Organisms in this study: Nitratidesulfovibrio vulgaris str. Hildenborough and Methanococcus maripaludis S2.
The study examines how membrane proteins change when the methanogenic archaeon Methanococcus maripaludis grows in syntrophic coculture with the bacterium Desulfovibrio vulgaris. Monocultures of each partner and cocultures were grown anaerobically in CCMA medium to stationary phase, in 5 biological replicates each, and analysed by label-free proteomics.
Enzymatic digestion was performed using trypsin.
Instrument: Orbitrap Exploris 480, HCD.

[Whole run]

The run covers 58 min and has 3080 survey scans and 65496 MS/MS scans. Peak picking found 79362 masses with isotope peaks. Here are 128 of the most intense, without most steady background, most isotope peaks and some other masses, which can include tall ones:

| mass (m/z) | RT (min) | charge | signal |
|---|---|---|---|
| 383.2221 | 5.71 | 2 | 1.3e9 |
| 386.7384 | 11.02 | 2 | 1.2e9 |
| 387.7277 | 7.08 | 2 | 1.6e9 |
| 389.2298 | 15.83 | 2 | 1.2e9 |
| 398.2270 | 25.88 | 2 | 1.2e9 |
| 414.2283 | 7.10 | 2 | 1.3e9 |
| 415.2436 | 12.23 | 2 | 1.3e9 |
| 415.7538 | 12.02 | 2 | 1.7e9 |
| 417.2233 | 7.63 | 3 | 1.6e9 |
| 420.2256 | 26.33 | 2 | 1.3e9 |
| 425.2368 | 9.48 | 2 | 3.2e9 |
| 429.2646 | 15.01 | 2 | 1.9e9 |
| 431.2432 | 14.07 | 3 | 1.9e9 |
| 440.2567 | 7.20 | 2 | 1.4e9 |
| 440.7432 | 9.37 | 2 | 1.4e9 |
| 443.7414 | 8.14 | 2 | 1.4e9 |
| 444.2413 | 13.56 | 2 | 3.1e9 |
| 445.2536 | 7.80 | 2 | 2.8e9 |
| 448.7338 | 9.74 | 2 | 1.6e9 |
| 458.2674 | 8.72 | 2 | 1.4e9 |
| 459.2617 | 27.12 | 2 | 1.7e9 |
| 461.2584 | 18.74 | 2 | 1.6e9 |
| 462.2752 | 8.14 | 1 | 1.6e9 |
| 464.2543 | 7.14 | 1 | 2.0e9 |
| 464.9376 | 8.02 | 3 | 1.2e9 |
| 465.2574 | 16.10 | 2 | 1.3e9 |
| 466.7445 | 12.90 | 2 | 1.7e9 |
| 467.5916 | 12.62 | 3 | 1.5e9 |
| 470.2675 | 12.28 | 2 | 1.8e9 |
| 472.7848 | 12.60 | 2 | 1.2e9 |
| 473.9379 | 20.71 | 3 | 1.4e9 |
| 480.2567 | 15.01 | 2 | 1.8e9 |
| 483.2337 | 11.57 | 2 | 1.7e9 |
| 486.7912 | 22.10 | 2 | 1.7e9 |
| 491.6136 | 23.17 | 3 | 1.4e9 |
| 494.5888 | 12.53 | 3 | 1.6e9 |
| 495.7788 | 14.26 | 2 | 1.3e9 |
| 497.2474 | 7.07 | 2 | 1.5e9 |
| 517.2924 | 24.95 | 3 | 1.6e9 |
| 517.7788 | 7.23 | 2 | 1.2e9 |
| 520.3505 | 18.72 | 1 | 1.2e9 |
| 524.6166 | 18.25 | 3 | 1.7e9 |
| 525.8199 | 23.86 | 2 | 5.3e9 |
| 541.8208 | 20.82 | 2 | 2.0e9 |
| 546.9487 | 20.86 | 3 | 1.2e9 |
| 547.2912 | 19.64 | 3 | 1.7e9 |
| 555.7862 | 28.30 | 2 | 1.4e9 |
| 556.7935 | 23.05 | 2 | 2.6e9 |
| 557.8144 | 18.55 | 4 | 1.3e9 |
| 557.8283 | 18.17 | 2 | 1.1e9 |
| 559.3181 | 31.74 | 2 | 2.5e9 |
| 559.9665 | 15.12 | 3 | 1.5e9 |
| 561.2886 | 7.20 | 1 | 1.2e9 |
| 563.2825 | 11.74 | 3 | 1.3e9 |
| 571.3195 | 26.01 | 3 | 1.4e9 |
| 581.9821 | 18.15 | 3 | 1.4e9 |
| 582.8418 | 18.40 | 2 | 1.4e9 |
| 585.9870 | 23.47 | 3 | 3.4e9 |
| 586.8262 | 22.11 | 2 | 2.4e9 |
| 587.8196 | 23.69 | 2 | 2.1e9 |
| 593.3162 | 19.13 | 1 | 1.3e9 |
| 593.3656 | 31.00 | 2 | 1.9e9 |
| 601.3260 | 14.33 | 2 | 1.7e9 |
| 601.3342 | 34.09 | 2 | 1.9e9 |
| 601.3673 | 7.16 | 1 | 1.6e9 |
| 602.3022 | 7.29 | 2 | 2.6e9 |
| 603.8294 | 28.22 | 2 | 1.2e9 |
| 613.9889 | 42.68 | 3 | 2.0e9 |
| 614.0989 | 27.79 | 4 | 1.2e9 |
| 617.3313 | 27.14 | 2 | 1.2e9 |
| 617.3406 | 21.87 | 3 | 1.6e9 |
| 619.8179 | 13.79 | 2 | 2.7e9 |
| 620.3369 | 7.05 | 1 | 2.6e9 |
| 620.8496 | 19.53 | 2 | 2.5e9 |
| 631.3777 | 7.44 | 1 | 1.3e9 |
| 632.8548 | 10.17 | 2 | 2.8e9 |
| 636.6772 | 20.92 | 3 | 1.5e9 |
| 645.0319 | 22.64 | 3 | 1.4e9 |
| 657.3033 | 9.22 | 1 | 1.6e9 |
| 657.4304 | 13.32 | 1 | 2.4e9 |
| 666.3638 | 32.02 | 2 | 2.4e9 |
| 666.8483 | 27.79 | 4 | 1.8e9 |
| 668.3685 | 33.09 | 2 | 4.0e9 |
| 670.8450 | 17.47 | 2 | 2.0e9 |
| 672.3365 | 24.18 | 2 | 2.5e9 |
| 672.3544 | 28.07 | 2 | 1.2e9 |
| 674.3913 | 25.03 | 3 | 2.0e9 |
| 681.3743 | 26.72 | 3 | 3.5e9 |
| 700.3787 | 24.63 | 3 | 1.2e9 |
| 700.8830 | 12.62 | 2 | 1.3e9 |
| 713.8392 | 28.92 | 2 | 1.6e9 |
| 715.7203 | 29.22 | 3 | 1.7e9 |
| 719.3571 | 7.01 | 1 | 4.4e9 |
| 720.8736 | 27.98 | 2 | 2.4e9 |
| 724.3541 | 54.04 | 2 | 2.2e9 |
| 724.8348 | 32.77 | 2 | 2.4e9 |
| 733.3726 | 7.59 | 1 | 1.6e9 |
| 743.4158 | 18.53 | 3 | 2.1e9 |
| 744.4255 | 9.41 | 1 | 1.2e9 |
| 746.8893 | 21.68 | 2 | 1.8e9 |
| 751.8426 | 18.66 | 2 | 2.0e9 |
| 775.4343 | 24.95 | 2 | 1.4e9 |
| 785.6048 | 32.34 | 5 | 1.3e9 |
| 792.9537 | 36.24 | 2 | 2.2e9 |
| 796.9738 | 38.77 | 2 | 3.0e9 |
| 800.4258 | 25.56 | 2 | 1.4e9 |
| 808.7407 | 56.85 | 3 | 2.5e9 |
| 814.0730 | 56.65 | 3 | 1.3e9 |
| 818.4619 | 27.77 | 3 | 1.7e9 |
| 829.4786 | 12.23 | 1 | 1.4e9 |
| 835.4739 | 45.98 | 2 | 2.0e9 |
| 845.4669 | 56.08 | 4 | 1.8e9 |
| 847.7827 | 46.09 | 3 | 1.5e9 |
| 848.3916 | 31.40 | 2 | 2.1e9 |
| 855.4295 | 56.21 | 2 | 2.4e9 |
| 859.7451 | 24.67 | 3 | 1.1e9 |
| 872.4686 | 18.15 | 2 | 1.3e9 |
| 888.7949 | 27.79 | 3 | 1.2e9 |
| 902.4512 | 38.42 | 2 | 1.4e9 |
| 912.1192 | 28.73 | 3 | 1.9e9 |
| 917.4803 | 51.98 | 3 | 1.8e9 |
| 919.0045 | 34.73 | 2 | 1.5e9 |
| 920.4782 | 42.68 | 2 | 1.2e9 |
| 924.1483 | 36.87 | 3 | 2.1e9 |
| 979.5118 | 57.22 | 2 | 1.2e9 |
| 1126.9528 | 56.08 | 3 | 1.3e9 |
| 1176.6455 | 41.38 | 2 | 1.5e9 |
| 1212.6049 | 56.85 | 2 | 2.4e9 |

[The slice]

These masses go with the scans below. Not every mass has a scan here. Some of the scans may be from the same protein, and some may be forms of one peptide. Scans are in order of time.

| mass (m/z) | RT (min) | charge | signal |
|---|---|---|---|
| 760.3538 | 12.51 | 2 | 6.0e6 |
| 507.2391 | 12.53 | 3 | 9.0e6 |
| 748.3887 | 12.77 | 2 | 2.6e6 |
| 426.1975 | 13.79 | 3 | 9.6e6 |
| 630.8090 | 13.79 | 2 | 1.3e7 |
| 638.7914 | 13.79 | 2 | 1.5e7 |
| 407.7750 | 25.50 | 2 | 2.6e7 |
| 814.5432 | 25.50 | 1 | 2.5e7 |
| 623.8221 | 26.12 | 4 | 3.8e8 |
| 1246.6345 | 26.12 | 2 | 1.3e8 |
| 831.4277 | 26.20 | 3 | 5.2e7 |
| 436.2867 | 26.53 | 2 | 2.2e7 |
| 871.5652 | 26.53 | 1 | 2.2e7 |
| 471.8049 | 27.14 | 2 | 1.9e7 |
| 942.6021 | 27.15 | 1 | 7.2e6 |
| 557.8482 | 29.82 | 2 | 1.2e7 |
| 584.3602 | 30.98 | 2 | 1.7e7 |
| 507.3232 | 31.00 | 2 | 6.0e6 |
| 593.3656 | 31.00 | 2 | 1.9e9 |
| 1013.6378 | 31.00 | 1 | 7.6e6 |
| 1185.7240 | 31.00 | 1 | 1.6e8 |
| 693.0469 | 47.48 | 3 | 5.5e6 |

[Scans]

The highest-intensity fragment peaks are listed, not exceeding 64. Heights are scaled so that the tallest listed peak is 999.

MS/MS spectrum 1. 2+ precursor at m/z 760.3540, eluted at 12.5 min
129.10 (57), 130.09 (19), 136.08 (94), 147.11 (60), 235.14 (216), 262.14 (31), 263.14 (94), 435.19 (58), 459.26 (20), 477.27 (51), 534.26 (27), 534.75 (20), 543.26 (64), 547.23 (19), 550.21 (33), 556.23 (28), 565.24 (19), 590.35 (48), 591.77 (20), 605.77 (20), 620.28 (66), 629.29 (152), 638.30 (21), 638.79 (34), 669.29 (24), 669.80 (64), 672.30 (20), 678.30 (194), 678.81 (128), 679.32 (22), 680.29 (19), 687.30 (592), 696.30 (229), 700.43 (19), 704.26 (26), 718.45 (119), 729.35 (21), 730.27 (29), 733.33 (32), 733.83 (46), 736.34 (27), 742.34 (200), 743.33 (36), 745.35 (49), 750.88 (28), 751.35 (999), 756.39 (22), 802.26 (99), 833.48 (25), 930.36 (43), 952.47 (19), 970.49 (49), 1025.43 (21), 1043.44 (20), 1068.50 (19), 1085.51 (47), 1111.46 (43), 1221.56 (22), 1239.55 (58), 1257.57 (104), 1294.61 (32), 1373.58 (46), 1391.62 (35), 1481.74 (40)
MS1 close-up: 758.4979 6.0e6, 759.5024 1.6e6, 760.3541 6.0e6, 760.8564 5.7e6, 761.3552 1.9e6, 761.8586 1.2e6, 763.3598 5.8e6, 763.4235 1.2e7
Match: YVGDDVDKISKDK and a calcium ion in place of two protons (+37.947 Da), position not fixed by the fragments - 0.90
Annotation:
- 129.10: y_1-H2O
- 130.09: y_1-NH3
- 136.08: immonium Y
- 147.11: y_1
- 235.14: a_2
- 262.14: y_2
- 263.14: b_2
- 435.19: b_4
- 459.26: y_4-H2O
- 477.27: y_4
- 534.26: y_9-H2O 2+
- 534.75: y_9-NH3 2+
- 543.26: y_9 2+
- 550.21: b_5
- 590.35: y_5
- 591.77: y_10-H2O 2+
- 620.28: y_11-H2O 2+
- 629.29: y_11 2+
- 678.30: b_12-H2O 2+
- 687.30: b_12 2+
- 700.43: y_6-H2O
- 718.45: y_6
- 751.35: precursor-H2O 2+
- 802.26: b_7
- 930.36: b_8
- 952.47: y_8-H2O
- 970.49: y_8
- 1025.43: b_9-H2O
- 1043.44: b_9
- 1068.50: y_9-NH3
- 1085.51: y_9
- 1239.55: y_11-H2O
- 1257.57: y_11
- 1373.58: b_12

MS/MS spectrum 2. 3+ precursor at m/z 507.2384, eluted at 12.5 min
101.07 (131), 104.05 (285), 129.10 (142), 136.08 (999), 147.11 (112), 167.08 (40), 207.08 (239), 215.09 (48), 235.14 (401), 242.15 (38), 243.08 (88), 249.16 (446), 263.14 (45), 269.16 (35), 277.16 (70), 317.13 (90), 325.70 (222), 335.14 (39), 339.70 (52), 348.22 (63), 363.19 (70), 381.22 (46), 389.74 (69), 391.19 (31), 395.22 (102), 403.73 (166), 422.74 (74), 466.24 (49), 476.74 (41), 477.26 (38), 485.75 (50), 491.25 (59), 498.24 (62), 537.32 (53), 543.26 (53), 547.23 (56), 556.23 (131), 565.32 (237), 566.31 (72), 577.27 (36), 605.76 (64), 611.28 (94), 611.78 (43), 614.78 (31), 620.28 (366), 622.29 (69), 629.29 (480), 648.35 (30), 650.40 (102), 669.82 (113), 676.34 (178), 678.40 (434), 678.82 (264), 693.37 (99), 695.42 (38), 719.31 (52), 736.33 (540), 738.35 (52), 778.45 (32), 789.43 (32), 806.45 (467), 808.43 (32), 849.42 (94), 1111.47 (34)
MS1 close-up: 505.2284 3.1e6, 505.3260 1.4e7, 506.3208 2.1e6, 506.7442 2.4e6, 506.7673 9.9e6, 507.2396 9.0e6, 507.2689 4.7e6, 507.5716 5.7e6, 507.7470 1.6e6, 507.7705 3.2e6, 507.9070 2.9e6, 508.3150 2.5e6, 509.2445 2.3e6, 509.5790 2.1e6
The same neutral mass as scan 1, in a different charge state and at about the same time. Recurring here: that scan's b_2, y_1, y_9 2+ and y_11 2+.
Match: YVGDDVDKISKDK plus a calcium ion in place of two protons (+37.947 Da), site not determined - 0.90
Annotation:
- 129.10: y_1-H2O
- 136.08: immonium Y
- 147.11: y_1
- 235.14: a_2
- 263.14: b_2
- 476.74: y_8-H2O 2+
- 485.75: y_8 2+
- 543.26: y_9 2+
- 620.28: y_11-H2O 2+
- 629.29: y_11 2+
- 669.82: y_12-H2O 2+
- 678.82: y_12 2+

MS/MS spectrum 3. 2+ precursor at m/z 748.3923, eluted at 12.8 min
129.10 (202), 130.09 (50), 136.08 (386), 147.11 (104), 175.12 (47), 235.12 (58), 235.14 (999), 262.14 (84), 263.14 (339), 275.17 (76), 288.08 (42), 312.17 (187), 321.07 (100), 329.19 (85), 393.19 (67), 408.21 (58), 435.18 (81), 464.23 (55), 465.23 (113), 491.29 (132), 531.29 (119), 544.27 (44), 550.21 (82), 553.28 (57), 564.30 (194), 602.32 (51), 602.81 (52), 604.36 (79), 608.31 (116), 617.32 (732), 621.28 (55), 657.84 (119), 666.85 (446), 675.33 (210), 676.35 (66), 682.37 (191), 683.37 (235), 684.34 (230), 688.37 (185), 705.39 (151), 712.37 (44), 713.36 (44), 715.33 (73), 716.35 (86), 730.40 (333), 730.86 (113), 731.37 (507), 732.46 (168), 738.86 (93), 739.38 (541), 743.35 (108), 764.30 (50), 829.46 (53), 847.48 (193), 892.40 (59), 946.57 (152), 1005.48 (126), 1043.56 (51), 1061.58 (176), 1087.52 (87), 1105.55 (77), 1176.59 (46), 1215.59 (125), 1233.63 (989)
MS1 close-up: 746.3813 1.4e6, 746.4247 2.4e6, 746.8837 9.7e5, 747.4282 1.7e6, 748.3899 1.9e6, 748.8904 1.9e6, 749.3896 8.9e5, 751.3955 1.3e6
Against scan 2, the neutral mass is about 23.92 Da lighter. Shared peaks include scan 2's b_2 and y_1. Moved by the same mass, divided by the ion's charge: that scan's y_9 2+ to 531.29, y_11 2+ to 617.32, y_12 2+ to 666.85.
Match: YVGDDVDKISK[Methyl]DK - 0.85
Annotation:
- 129.10: y_1-H2O
- 130.09: y_1-NH3
- 136.08: immonium Y
- 147.11: y_1
- 235.14: a_2
- 262.14: y_2
- 263.14: b_2
- 288.08: int. GDD
- 435.18: b_4
- 491.29: y_4
- 531.29: y_9 2+
- 550.21: b_5
- 604.36: y_5
- 608.31: y_11-H2O 2+
- 617.32: y_11 2+
- 657.84: y_12-H2O 2+
- 666.85: y_12 2+
- 675.33: b_12 2+
- 732.46: y_6
- 739.38: precursor-H2O 2+
- 764.30: b_7
- 829.46: y_7-H2O
- 847.48: y_7
- 892.40: b_8
- 946.57: y_8
- 1005.48: b_9
- 1043.56: y_9-H2O
- 1061.58: y_9
- 1176.59: y_10
- 1233.63: y_11

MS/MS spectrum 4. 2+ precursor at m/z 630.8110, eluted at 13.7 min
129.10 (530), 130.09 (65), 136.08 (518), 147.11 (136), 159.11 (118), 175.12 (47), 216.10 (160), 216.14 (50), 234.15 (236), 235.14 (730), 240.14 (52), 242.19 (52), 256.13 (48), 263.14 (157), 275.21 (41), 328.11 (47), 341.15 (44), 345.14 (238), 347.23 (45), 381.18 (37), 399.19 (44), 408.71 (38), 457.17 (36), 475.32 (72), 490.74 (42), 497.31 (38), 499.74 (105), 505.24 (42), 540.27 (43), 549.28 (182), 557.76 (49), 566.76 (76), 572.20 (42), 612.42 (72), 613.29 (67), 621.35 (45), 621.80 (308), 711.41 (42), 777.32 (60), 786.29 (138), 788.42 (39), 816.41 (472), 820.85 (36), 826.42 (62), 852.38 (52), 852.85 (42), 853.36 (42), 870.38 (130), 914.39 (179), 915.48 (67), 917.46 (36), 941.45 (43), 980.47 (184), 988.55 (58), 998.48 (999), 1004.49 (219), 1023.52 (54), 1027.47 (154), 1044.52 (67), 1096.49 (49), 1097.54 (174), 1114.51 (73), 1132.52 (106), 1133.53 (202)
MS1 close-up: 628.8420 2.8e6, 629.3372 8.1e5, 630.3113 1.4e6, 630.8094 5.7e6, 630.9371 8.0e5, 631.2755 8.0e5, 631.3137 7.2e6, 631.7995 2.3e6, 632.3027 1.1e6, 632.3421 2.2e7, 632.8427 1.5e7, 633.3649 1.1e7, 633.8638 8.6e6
Against scan 3, this peptide measures about 235.16 Da lighter. Recurring here: scan 3's b_2 and y_1. Shifted by that mass, divided by the ion's charge: that scan's b_12 2+ to 557.76 (b_10 2+ here), y_10 to 941.45 (y_8 here), y_11 to 998.48 (y_9 here), y_11 2+ to 499.74 (y_9 2+ here), y_12 2+ to 549.28 (y_10 2+ here).
Match: YVGDDVDKISK with a sodium ion in place of a proton (+21.982 Da) (unlocalised) - 0.90
Annotation:
- 129.10: y_1-H2O
- 130.09: y_1-NH3
- 136.08: immonium Y
- 147.11: y_1
- 216.14: y_2-H2O
- 234.15: y_2
- 235.14: a_2
- 242.19: int. KI
- 263.14: b_2
- 347.23: y_3
- 457.17: b_4
- 475.32: y_4
- 490.74: y_9-H2O 2+
- 499.74: y_9 2+
- 505.24: b_9-H2O 2+
- 540.27: y_10-H2O 2+
- 549.28: y_10 2+
- 557.76: b_10 2+
- 572.20: b_5
- 621.80: precursor-H2O 2+
- 786.29: b_7
- 914.39: b_8
- 941.45: y_8
- 980.47: y_9-H2O
- 998.48: y_9
- 1027.47: b_9
- 1096.49: b_10-H2O
- 1097.54: y_10
- 1114.51: b_10

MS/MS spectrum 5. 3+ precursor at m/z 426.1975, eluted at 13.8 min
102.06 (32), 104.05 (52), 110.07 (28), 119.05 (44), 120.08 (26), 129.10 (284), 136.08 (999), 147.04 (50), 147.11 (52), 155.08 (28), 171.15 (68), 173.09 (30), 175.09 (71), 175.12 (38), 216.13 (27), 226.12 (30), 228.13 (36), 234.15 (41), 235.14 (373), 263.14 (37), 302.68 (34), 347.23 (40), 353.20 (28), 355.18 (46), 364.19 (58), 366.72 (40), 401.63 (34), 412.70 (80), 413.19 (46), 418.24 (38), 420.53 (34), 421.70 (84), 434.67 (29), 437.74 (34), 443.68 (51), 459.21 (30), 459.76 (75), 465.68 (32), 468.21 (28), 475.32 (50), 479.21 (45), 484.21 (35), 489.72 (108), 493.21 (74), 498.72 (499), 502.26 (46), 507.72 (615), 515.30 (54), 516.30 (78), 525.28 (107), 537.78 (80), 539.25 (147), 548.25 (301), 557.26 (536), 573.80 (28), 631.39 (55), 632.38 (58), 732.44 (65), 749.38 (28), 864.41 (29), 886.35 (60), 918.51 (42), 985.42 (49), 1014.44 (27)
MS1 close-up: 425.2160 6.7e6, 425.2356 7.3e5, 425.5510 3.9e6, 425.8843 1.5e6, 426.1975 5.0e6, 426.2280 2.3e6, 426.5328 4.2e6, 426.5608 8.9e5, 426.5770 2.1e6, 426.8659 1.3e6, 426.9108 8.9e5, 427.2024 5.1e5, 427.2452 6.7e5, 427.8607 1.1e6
Relative to scan 2, the neutral mass is about 243.12 Da lighter. The peaks in common include that scan's b_2 and y_1. Moved by the same mass, divided by the ion's charge: scan 2's y_8 2+ to 364.19 (y_6 2+ here), y_9 2+ to 421.70 (y_7 2+ here), y_11 2+ to 507.72 (y_9 2+ here), y_12 2+ to 557.26 (y_10 2+ here).
Match: YVGDDVDKISK, carrying a calcium ion in place of two protons (+37.947 Da) at an undetermined site - 0.90
Annotation:
- 129.10: y_1-H2O
- 136.08: immonium Y
- 147.11: y_1
- 216.13: y_2-H2O
- 234.15: y_2
- 235.14: a_2
- 263.14: b_2
- 347.23: y_3
- 355.18: y_6-H2O 2+
- 364.19: y_6 2+
- 412.70: y_7-H2O 2+
- 413.19: y_7-NH3 2+
- 421.70: y_7 2+
- 465.68: b_8 2+
- 475.32: y_4
- 479.21: y_8 2+
- 498.72: y_9-H2O 2+
- 507.72: y_9 2+
- 548.25: y_10-H2O 2+
- 557.26: y_10 2+
- 1014.44: y_9

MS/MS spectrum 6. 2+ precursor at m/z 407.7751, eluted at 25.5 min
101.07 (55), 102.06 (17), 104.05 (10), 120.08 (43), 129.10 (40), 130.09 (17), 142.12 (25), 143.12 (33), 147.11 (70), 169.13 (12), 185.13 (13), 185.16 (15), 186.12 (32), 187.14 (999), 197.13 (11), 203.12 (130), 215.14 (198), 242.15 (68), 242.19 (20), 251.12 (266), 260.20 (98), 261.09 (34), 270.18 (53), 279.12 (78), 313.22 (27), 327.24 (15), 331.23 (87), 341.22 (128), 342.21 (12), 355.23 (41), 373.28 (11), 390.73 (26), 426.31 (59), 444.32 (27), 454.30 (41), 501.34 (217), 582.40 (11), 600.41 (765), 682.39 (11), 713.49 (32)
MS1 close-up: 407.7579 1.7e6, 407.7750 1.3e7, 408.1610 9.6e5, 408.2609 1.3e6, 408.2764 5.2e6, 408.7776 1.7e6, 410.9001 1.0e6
Match: TIVGIALK - 0.99
Annotation:
- 129.10: y_1-H2O
- 130.09: y_1-NH3
- 147.11: y_1
- 185.13: int. IA
- 187.14: a_2
- 197.13: b_2-H2O
- 215.14: b_2
- 242.15: int. GIA
- 242.19: y_2-H2O
- 260.20: y_2
- 270.18: int. IVG
- 313.22: y_3-H2O
- 331.23: y_3
- 341.22: int. VGIA
- 355.23: int. GIAL
- 426.31: y_4-H2O
- 444.32: y_4
- 501.34: y_5
- 600.41: y_6
- 713.49: y_7

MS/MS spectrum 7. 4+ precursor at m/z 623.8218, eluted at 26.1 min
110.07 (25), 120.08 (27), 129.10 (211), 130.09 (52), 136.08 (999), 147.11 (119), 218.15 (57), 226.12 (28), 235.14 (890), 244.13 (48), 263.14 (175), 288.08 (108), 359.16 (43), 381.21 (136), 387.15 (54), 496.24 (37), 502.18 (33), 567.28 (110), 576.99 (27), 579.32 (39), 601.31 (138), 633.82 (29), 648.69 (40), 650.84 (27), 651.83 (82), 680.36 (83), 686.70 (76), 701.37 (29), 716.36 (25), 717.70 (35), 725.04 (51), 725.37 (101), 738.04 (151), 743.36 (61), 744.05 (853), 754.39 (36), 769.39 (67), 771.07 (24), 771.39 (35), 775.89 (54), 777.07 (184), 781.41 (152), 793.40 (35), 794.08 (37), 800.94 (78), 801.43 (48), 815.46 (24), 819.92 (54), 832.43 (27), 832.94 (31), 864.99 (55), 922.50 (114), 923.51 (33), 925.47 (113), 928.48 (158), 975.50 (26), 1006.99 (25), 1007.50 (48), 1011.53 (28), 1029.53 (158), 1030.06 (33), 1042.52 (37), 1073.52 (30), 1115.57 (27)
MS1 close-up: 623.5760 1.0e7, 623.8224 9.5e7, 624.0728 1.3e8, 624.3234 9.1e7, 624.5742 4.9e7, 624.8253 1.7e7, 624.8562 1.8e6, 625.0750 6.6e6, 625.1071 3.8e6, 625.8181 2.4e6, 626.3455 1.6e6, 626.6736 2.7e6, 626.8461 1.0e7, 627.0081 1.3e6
Compared with scan 1, the neutral mass is about 972.56 Da heavier. Recurring here: scan 1's b_2 and y_1. Shifted by that mass, divided by the ion's charge: scan 1's y_11 2+ to 1115.57 (y_20 2+ here).
Match: YVGDDVDKISKDKTFTIADYAK - 0.99
Annotation:
- 120.08: immonium F
- 129.10: y_1-H2O
- 130.09: y_1-NH3
- 136.08: immonium Y
- 147.11: y_1
- 218.15: y_2
- 235.14: a_2
- 244.13: int. DK
- 263.14: b_2
- 288.08: int. GDD
- 381.21: y_3
- 387.15: int. VGDD
- 496.24: y_4
- 567.28: y_5
- 576.99: y_15 3+
- 579.32: y_10 2+
- 680.36: y_6
- 686.70: y_18 3+
- 725.04: y_19 3+
- 744.05: y_20 3+
- 777.07: y_21 3+
- 781.41: y_7
- 800.94: y_14 2+
- 864.99: y_15 2+
- 922.50: y_16 2+
- 928.48: y_8
- 1011.53: y_9-H2O
- 1029.53: y_9
- 1115.57: y_20 2+

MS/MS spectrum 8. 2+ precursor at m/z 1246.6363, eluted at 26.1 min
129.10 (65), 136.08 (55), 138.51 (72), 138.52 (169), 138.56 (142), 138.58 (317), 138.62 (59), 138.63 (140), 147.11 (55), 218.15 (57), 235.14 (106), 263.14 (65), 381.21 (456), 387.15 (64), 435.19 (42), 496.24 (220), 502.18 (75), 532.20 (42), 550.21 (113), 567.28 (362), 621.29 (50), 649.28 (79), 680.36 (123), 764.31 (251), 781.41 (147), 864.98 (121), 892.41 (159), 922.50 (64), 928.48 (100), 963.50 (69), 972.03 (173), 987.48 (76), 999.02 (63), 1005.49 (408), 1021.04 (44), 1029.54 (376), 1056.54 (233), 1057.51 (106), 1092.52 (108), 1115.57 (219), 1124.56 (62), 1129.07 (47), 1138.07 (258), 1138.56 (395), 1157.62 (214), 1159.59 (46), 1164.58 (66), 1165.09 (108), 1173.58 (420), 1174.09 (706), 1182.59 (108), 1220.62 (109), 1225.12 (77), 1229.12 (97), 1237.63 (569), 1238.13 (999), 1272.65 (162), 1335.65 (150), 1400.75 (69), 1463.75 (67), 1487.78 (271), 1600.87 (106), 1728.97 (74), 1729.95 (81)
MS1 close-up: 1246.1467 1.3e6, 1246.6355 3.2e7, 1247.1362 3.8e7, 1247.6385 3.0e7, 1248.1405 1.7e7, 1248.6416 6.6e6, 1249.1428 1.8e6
Same neutral mass as scan 7, at another charge and at about the same time. The peaks in common include scan 7's y_4, y_5, y_6, y_7, y_8, y_15 2+, y_16 2+ and y_20 2+.
Match: YVGDDVDKISKDKTFTIADYAK - 0.99
Annotation:
- 129.10: y_1-H2O
- 136.08: immonium Y
- 147.11: y_1
- 218.15: y_2
- 235.14: a_2
- 263.14: b_2
- 381.21: y_3
- 387.15: int. VGDD
- 435.19: b_4
- 496.24: y_4
- 532.20: b_5-H2O
- 550.21: b_5
- 567.28: y_5
- 621.29: a_6
- 649.28: b_6
- 680.36: y_6
- 764.31: b_7
- 781.41: y_7
- 864.98: y_15 2+
- 892.41: b_8
- 922.50: y_16 2+
- 928.48: y_8
- 963.50: b_17 2+
- 972.03: y_17 2+
- 987.48: b_9-H2O
- 999.02: b_18 2+
- 1005.49: b_9
- 1021.04: y_18-NH3 2+
- 1056.54: b_19 2+
- 1092.52: b_10
- 1115.57: y_20 2+
- 1138.07: b_20 2+
- 1138.56: b_20 2+ isotope
- 1157.62: y_10
- 1164.58: b_21-H2O 2+
- 1165.09: b_21-H2O 2+ isotope
- 1173.58: b_21 2+
- 1174.09: b_21 2+ isotope
- 1220.62: b_11
- 1237.63: precursor-H2O 2+
- 1238.13: precursor-NH3 2+
- 1272.65: y_11
- 1335.65: b_12
- 1400.75: y_12
- 1463.75: b_13
- 1487.78: y_13
- 1600.87: y_14
- 1728.97: y_15

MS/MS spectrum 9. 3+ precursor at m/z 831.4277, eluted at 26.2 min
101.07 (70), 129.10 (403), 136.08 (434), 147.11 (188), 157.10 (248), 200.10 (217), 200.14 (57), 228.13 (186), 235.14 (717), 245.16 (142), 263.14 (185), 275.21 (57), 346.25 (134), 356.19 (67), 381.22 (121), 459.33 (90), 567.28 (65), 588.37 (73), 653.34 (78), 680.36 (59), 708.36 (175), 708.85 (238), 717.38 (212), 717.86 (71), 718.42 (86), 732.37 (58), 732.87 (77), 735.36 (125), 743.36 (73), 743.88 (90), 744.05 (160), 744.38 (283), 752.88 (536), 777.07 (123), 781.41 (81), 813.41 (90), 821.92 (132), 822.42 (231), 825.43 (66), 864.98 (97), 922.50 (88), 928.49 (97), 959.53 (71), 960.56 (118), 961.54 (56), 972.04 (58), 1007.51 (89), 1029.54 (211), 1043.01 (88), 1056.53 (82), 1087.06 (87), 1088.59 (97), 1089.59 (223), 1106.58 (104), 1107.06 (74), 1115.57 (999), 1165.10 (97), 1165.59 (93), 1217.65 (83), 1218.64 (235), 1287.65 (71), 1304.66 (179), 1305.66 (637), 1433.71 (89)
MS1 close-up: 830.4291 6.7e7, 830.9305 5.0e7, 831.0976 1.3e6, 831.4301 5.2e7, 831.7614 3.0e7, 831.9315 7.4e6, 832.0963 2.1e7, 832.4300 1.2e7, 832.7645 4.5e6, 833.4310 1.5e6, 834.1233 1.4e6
Same neutral mass as scan 7, in a different charge state and at about the same time. Recurring here: scan 7's y_7, y_8, y_9, y_15 2+, y_16 2+, y_20 2+, y_20 3+ and y_21 3+.
Match: YVGDDVDKISKDKTFTIADYAK - 0.99
Annotation:
- 129.10: y_1-H2O
- 136.08: immonium Y
- 147.11: y_1
- 200.14: y_2-H2O
- 235.14: a_2
- 263.14: b_2
- 381.22: y_3
- 567.28: y_5
- 680.36: y_6
- 732.37: b_13 2+
- 732.87: b_13 2+ isotope
- 744.05: y_20 3+
- 744.38: y_13 2+
- 777.07: y_21 3+
- 781.41: y_7
- 825.43: precursor-H2O 3+
- 864.98: y_15 2+
- 922.50: y_16 2+
- 928.49: y_8
- 972.04: y_17 2+
- 1029.54: y_9
- 1056.53: b_19 2+
- 1087.06: y_19 2+
- 1107.06: y_20-NH3 2+
- 1115.57: y_20 2+
- 1165.10: y_21 2+
Probable co-eluting peptide: GVAQSEEEIEEIAKK [z=2] - b_2 157.10, b_3 228.13, y_2 275.21, y_3 346.25, b_4 356.19, y_4 459.33, y_5 588.37, y_11 1304.66

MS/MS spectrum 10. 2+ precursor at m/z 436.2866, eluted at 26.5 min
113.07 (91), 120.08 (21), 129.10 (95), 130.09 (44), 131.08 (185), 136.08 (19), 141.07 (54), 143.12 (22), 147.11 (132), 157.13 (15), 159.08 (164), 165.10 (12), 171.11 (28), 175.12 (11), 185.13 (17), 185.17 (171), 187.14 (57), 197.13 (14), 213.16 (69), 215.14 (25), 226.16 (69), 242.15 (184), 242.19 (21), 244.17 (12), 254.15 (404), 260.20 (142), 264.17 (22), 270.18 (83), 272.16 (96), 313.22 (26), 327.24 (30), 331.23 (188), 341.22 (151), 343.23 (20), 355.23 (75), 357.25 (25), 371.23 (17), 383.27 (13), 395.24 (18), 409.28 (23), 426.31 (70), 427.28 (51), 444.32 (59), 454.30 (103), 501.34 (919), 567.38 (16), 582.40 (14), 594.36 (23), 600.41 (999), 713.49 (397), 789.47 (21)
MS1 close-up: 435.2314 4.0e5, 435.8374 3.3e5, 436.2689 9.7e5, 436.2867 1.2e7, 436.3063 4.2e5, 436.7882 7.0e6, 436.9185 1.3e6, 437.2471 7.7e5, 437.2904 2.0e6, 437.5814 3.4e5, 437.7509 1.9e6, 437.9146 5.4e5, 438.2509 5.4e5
Against scan 6, the neutral mass is about 57.02 Da heavier. Shared peaks include that scan's y_1, y_2, y_3, y_4, y_5, y_6 and y_7. Shifted by that mass: scan 6's b_2 to 272.16 (b_3 here).
Match: GTIVGIALK - 0.99
Annotation:
- 129.10: y_1-H2O
- 130.09: y_1-NH3
- 131.08: a_2
- 141.07: b_2-H2O
- 143.12: int. GI-CO
- 147.11: y_1
- 157.13: int. IA-CO
- 159.08: b_2
- 171.11: int. GI
- 185.13: int. IA
- 185.17: int. IV-CO
- 187.14: int. TI-CO
- 197.13: int. TI-H2O
- 213.16: int. IV
- 215.14: int. TI
- 242.15: int. GIA
- 242.19: y_2-H2O
- 244.17: a_3
- 254.15: b_3-H2O
- 260.20: y_2
- 270.18: int. IVG
- 272.16: b_3
- 313.22: y_3-H2O
- 331.23: y_3
- 341.22: int. VGIA
- 343.23: a_4
- 357.25: y_7 2+
- 371.23: b_4
- 383.27: int. IVGI
- 426.31: y_4-H2O
- 427.28: precursor-H2O 2+
- 444.32: y_4
- 501.34: y_5
- 594.36: b_7-H2O
- 600.41: y_6
- 713.49: y_7

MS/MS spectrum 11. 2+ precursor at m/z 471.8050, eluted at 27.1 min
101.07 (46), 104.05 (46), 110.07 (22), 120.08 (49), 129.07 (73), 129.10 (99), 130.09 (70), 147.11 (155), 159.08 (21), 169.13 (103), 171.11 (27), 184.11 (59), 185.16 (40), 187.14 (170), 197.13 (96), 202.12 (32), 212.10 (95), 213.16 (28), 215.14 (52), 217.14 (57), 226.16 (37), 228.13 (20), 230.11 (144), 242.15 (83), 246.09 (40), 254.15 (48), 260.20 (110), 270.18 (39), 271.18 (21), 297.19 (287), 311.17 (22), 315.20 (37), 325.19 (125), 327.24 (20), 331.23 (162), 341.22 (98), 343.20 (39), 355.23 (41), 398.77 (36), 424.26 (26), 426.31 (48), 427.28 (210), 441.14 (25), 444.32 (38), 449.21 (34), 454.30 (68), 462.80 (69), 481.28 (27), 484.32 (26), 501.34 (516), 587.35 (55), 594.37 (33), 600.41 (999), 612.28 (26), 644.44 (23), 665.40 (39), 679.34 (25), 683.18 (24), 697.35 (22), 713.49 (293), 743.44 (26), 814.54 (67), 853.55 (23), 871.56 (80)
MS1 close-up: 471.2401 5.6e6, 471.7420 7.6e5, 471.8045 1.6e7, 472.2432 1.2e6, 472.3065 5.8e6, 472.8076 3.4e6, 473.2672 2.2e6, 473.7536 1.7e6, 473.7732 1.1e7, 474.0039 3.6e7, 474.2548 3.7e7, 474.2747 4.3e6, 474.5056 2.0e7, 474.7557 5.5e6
Compared with scan 10, this peptide measures about 71.04 Da heavier. Recurring here: that scan's y_1, y_2, y_3, y_4, y_5, y_6 and y_7. Moved by the same mass: scan 10's b_2 to 230.11 (b_3 here), b_3 to 343.20 (b_4 here).
Match: AGTIVGIALK - 0.99
Annotation:
- 101.07: a_2
- 129.07: b_2
- 129.10: y_1-H2O
- 130.09: y_1-NH3
- 147.11: y_1
- 159.08: int. GT
- 171.11: int. GI
- 185.16: int. IV-CO
- 187.14: int. TI-CO
- 197.13: int. TI-H2O
- 202.12: a_3
- 212.10: b_3-H2O
- 213.16: int. IV
- 215.14: int. TI
- 230.11: b_3
- 242.15: int. GIA
- 260.20: y_2
- 270.18: int. IVG
- 315.20: a_4
- 325.19: b_4-H2O
- 331.23: y_3
- 341.22: int. VGIA
- 343.20: b_4
- 355.23: int. GIAL
- 398.77: y_8-H2O 2+
- 424.26: b_5-H2O
- 426.31: y_4-H2O
- 427.28: y_9-H2O 2+
- 444.32: y_4
- 462.80: precursor-H2O 2+
- 481.28: b_6-H2O
- 484.32: y_5-NH3
- 501.34: y_5
- 594.37: b_7-H2O
- 600.41: y_6
- 665.40: b_8-H2O
- 713.49: y_7
- 814.54: y_8
- 853.55: y_9-H2O
- 871.56: y_9

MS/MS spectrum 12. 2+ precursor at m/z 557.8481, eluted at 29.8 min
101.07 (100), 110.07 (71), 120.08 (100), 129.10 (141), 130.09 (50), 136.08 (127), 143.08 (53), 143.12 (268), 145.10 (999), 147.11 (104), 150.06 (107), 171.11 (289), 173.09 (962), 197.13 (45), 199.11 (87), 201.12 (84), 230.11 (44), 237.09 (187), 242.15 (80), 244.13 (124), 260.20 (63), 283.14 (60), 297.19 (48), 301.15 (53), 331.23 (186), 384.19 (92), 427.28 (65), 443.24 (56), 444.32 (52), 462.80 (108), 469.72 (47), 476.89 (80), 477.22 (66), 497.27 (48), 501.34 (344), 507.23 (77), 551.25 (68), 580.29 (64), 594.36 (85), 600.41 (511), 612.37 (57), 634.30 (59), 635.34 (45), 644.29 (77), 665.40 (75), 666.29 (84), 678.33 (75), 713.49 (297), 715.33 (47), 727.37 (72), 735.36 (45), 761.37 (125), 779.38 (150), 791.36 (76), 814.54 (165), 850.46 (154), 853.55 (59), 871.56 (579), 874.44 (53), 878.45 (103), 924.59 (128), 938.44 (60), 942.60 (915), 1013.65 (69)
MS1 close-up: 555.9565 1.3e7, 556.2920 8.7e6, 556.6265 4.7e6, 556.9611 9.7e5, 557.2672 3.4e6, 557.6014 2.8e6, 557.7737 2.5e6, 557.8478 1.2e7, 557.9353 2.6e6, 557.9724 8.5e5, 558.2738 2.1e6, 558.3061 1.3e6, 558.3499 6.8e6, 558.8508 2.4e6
Relative to scan 11, the neutral mass is about 172.09 Da heavier. The peaks in common include that scan's y_2, y_3, y_4, y_5, y_6, y_7, y_8 and y_9. Shifted by that mass: scan 11's b_2 to 301.15 (b_4 here).
Match: TAAGTIVGIALK - 0.99
Annotation:
- 129.10: y_1-H2O
- 130.09: y_1-NH3
- 143.08: int. AA
- 143.12: int. GI-CO
- 145.10: a_2
- 147.11: y_1
- 171.11: int. GI
- 173.09: b_2
- 230.11: int. AGT
- 242.15: int. GIA
- 244.13: b_3
- 260.20: y_2
- 283.14: b_4-H2O
- 301.15: b_4
- 331.23: y_3
- 384.19: b_5-H2O
- 427.28: y_9-H2O 2+
- 444.32: y_4
- 462.80: y_10-H2O 2+
- 497.27: b_6-H2O
- 501.34: y_5
- 600.41: y_6
- 713.49: y_7
- 814.54: y_8
- 853.55: y_9-H2O
- 871.56: y_9
- 924.59: y_10-H2O
- 942.60: y_10
- 1013.65: y_11

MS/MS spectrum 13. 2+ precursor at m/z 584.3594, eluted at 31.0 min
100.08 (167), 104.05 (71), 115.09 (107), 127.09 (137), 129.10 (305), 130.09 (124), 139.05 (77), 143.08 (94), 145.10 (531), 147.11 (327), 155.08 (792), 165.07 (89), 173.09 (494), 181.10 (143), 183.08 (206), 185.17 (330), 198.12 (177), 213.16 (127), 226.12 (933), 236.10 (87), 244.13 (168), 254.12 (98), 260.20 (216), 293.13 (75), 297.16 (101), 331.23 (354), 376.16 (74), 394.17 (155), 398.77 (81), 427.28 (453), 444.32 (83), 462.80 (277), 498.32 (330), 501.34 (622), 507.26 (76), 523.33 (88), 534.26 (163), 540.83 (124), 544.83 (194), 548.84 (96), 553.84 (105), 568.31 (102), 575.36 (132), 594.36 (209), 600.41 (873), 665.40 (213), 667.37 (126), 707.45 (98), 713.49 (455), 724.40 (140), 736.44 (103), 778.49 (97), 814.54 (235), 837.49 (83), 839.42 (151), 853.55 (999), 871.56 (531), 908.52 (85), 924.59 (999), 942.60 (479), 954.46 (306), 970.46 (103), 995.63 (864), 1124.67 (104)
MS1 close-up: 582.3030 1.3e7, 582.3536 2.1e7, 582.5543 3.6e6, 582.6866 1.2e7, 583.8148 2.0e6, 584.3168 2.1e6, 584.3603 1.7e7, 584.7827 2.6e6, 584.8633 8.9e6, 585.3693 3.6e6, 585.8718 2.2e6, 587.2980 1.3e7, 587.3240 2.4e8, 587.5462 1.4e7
Match: no peptide assigned

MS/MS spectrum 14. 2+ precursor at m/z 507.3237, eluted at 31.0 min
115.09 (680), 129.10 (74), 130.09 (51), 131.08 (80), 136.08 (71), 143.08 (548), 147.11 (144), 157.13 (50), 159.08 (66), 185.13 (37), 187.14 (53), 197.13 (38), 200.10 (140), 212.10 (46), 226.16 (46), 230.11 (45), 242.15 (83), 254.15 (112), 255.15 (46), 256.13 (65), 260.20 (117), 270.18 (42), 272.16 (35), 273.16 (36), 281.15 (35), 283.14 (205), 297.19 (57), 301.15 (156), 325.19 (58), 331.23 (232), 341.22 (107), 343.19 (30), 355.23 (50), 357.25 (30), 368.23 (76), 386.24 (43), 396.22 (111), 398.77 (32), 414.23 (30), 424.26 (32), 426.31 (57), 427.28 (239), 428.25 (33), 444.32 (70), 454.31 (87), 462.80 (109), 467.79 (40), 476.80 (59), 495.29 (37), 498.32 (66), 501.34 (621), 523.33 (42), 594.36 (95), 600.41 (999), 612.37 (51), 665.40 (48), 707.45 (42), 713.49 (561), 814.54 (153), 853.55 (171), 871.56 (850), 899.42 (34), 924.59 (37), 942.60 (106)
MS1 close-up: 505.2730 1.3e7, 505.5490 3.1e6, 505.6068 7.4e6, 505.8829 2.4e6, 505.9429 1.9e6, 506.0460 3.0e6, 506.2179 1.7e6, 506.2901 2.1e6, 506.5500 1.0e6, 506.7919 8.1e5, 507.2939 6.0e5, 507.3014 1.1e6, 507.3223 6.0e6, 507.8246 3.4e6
Compared with scan 11, this peptide measures about 71.04 Da heavier. Recurring here: that scan's y_2, y_3, y_4, y_5, y_6, y_7, y_8 and y_9. Shifted by that mass: scan 11's b_2 to 200.10 (b_3 here), b_3 to 301.15 (b_4 here), b_4 to 414.23 (b_5 here).
Match: AAGTIVGIALK - 0.99
Annotation:
- 115.09: a_2
- 129.10: y_1-H2O
- 130.09: y_1-NH3
- 131.08: int. GT-CO
- 143.08: b_2
- 147.11: y_1
- 157.13: int. IA-CO
- 159.08: int. GT
- 185.13: int. IA
- 200.10: b_3
- 212.10: int. AGT-H2O
- 230.11: int. AGT
- 242.15: int. GIA
- 254.15: int. GTI-H2O
- 260.20: y_2
- 270.18: int. IVG
- 272.16: int. GTI
- 273.16: a_4
- 283.14: b_4-H2O
- 301.15: b_4
- 331.23: y_3
- 341.22: int. VGIA
- 355.23: int. GIAL
- 357.25: y_7 2+
- 386.24: a_5
- 396.22: b_5-H2O
- 398.77: y_8-H2O 2+
- 414.23: b_5
- 426.31: y_4-H2O
- 427.28: y_9-H2O 2+
- 444.32: y_4
- 462.80: y_10-H2O 2+
- 495.29: b_6-H2O
- 498.32: precursor-H2O 2+
- 501.34: y_5
- 600.41: y_6
- 665.40: b_8-H2O
- 713.49: y_7
- 814.54: y_8
- 853.55: y_9-H2O
- 871.56: y_9
- 924.59: y_10-H2O
- 942.60: y_10

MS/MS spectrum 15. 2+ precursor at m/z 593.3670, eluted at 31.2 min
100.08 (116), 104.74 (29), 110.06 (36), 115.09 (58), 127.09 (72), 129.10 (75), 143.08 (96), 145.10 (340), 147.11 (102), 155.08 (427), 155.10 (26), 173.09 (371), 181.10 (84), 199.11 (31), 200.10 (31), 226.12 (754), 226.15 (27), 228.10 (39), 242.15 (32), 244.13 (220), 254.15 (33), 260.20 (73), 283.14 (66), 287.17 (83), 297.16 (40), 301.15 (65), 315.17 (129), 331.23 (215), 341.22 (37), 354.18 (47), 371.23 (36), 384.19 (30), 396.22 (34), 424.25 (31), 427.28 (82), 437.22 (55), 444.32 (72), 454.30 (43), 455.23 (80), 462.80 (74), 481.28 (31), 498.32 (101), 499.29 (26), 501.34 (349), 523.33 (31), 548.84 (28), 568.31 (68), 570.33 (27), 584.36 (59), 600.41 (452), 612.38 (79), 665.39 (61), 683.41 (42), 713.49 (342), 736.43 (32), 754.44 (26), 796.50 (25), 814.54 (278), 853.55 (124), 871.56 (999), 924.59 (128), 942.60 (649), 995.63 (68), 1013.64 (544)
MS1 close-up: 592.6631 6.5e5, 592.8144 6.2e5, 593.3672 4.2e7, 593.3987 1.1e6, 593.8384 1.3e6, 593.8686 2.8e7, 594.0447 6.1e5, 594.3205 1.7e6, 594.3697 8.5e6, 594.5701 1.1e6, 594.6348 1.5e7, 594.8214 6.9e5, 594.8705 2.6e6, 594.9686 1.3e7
Against scan 12, this peptide measures about 71.04 Da heavier. The peaks in common include scan 12's y_4, y_5, y_6, y_7, y_8, y_9, y_10 and y_11. Shifted by that mass: that scan's b_2 to 244.13 (b_3 here), b_3 to 315.17 (b_4 here).
Match: ATAAGTIVGIALK - 0.99
Annotation:
- 115.09: int. AA-CO
- 129.10: y_1-H2O
- 143.08: int. AA
- 145.10: a_2
- 147.11: y_1
- 155.08: b_2-H2O
- 173.09: b_2
- 200.10: int. AAG
- 226.12: b_3-H2O
- 242.15: int. GIA
- 244.13: b_3
- 260.20: y_2
- 287.17: a_4
- 297.16: b_4-H2O
- 301.15: int. TAAG
- 315.17: b_4
- 331.23: y_3
- 341.22: int. VGIA
- 354.18: b_5-H2O
- 371.23: int. GTIV
- 427.28: y_9-H2O 2+
- 444.32: y_4
- 455.23: b_6-H2O
- 462.80: y_10-H2O 2+
- 498.32: y_11-H2O 2+
- 501.34: y_5
- 548.84: y_12-H2O 2+
- 568.31: b_7-H2O
- 584.36: precursor-H2O 2+
- 600.41: y_6
- 713.49: y_7
- 814.54: y_8
- 853.55: y_9-H2O
- 871.56: y_9
- 924.59: y_10-H2O
- 942.60: y_10
- 995.63: y_11-H2O
- 1013.64: y_11

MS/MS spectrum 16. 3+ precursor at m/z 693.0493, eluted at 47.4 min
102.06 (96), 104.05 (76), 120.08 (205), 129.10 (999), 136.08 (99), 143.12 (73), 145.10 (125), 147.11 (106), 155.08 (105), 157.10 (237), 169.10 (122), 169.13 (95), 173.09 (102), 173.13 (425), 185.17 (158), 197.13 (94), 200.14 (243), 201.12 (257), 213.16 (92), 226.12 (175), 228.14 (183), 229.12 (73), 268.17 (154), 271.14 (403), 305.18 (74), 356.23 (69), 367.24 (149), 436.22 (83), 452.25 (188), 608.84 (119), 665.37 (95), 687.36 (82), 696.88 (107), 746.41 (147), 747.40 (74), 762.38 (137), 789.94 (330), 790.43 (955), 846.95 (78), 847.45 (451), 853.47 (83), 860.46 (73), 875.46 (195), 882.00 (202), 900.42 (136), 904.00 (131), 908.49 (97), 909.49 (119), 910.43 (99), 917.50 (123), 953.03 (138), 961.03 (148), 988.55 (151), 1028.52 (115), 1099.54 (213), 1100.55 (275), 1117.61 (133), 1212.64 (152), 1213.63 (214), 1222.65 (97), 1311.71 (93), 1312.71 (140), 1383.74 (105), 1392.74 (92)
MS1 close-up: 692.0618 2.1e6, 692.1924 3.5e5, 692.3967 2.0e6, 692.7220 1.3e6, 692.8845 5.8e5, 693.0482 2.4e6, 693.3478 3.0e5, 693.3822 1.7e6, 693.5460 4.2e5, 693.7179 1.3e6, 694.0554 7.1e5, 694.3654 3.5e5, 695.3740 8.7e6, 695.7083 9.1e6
Compared with scan 15, this peptide measures about 891.41 Da heavier. The peaks in common include scan 15's b_2 and y_1. Moved by the same mass: that scan's y_3 to 1222.65 (y_11 here), y_5 to 1392.74 (y_13 here).
Match: ATAAGTIVGIALKYVGDDVDK - 0.99
Annotation:
- 129.10: y_1-H2O
- 136.08: immonium Y
- 145.10: a_2
- 147.11: y_1
- 155.08: b_2-H2O
- 173.09: b_2
- 226.12: b_3-H2O
- 687.36: precursor-NH3 3+
- 696.88: y_13 2+
- 746.41: y_14 2+
- 853.47: y_16 2+
- 882.00: y_17 2+
- 908.49: b_19 2+
- 910.43: y_8
- 917.50: y_18 2+
- 953.03: y_19 2+
- 1222.65: y_11
- 1392.74: y_13
Probable co-eluting peptide: GVNLNPVAVIAKDAFDFGTK [z=3] - b_2 157.10, b_3 271.14, y_3 305.18, y_4 452.25, y_8 900.42, y_10 1099.54, y_11 1212.64, y_12 1311.71

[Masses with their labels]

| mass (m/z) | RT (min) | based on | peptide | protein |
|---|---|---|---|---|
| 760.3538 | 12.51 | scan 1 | YVGDDVDKISKDK with a calcium ion in place of two protons (+37.947 Da); the site is not settled | slp |
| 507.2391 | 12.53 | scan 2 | YVGDDVDKISKDK and a calcium ion in place of two protons (+37.947 Da), position not fixed by the fragments | slp |
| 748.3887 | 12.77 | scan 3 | YVGDDVDKISK[Methyl]DK | slp |
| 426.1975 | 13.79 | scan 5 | YVGDDVDKISK, carrying a calcium ion in place of two protons (+37.947 Da) at an undetermined site | slp |
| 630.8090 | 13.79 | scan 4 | YVGDDVDKISK plus a sodium ion in place of a proton (+21.982 Da), site not determined | slp |
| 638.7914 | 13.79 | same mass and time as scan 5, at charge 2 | YVGDDVDKISK, carrying a calcium ion in place of two protons (+37.947 Da) at an undetermined site | slp |
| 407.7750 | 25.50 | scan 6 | TIVGIALK | slp |
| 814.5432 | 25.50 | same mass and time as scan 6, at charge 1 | TIVGIALK | slp |
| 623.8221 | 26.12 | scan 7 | YVGDDVDKISKDKTFTIADYAK | slp |
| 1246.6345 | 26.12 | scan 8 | YVGDDVDKISKDKTFTIADYAK | slp |
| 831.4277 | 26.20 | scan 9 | YVGDDVDKISKDKTFTIADYAK | slp |
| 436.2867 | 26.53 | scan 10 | GTIVGIALK | slp |
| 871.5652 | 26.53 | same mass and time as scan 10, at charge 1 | GTIVGIALK | slp |
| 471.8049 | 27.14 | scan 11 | AGTIVGIALK | slp |
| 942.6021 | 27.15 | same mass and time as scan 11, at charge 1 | AGTIVGIALK | slp |
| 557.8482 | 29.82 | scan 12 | TAAGTIVGIALK | slp |
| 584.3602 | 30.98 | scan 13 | unlabelled | - |
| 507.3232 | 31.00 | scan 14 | AAGTIVGIALK | slp |
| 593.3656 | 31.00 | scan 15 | ATAAGTIVGIALK | slp |
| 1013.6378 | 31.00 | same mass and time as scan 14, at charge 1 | AAGTIVGIALK | slp |
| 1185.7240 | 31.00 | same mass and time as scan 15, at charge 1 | ATAAGTIVGIALK | slp |
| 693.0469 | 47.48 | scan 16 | ATAAGTIVGIALKYVGDDVDK | slp |

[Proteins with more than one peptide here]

- Scans 1, 2, 3, 4, 5, 6, 7, 8, 9, 10, 11, 12, 14, 15 and 16: 10 peptides of S-layer protein (slp, Q6M088). These scans cover residues 404-438 of its 575 residues.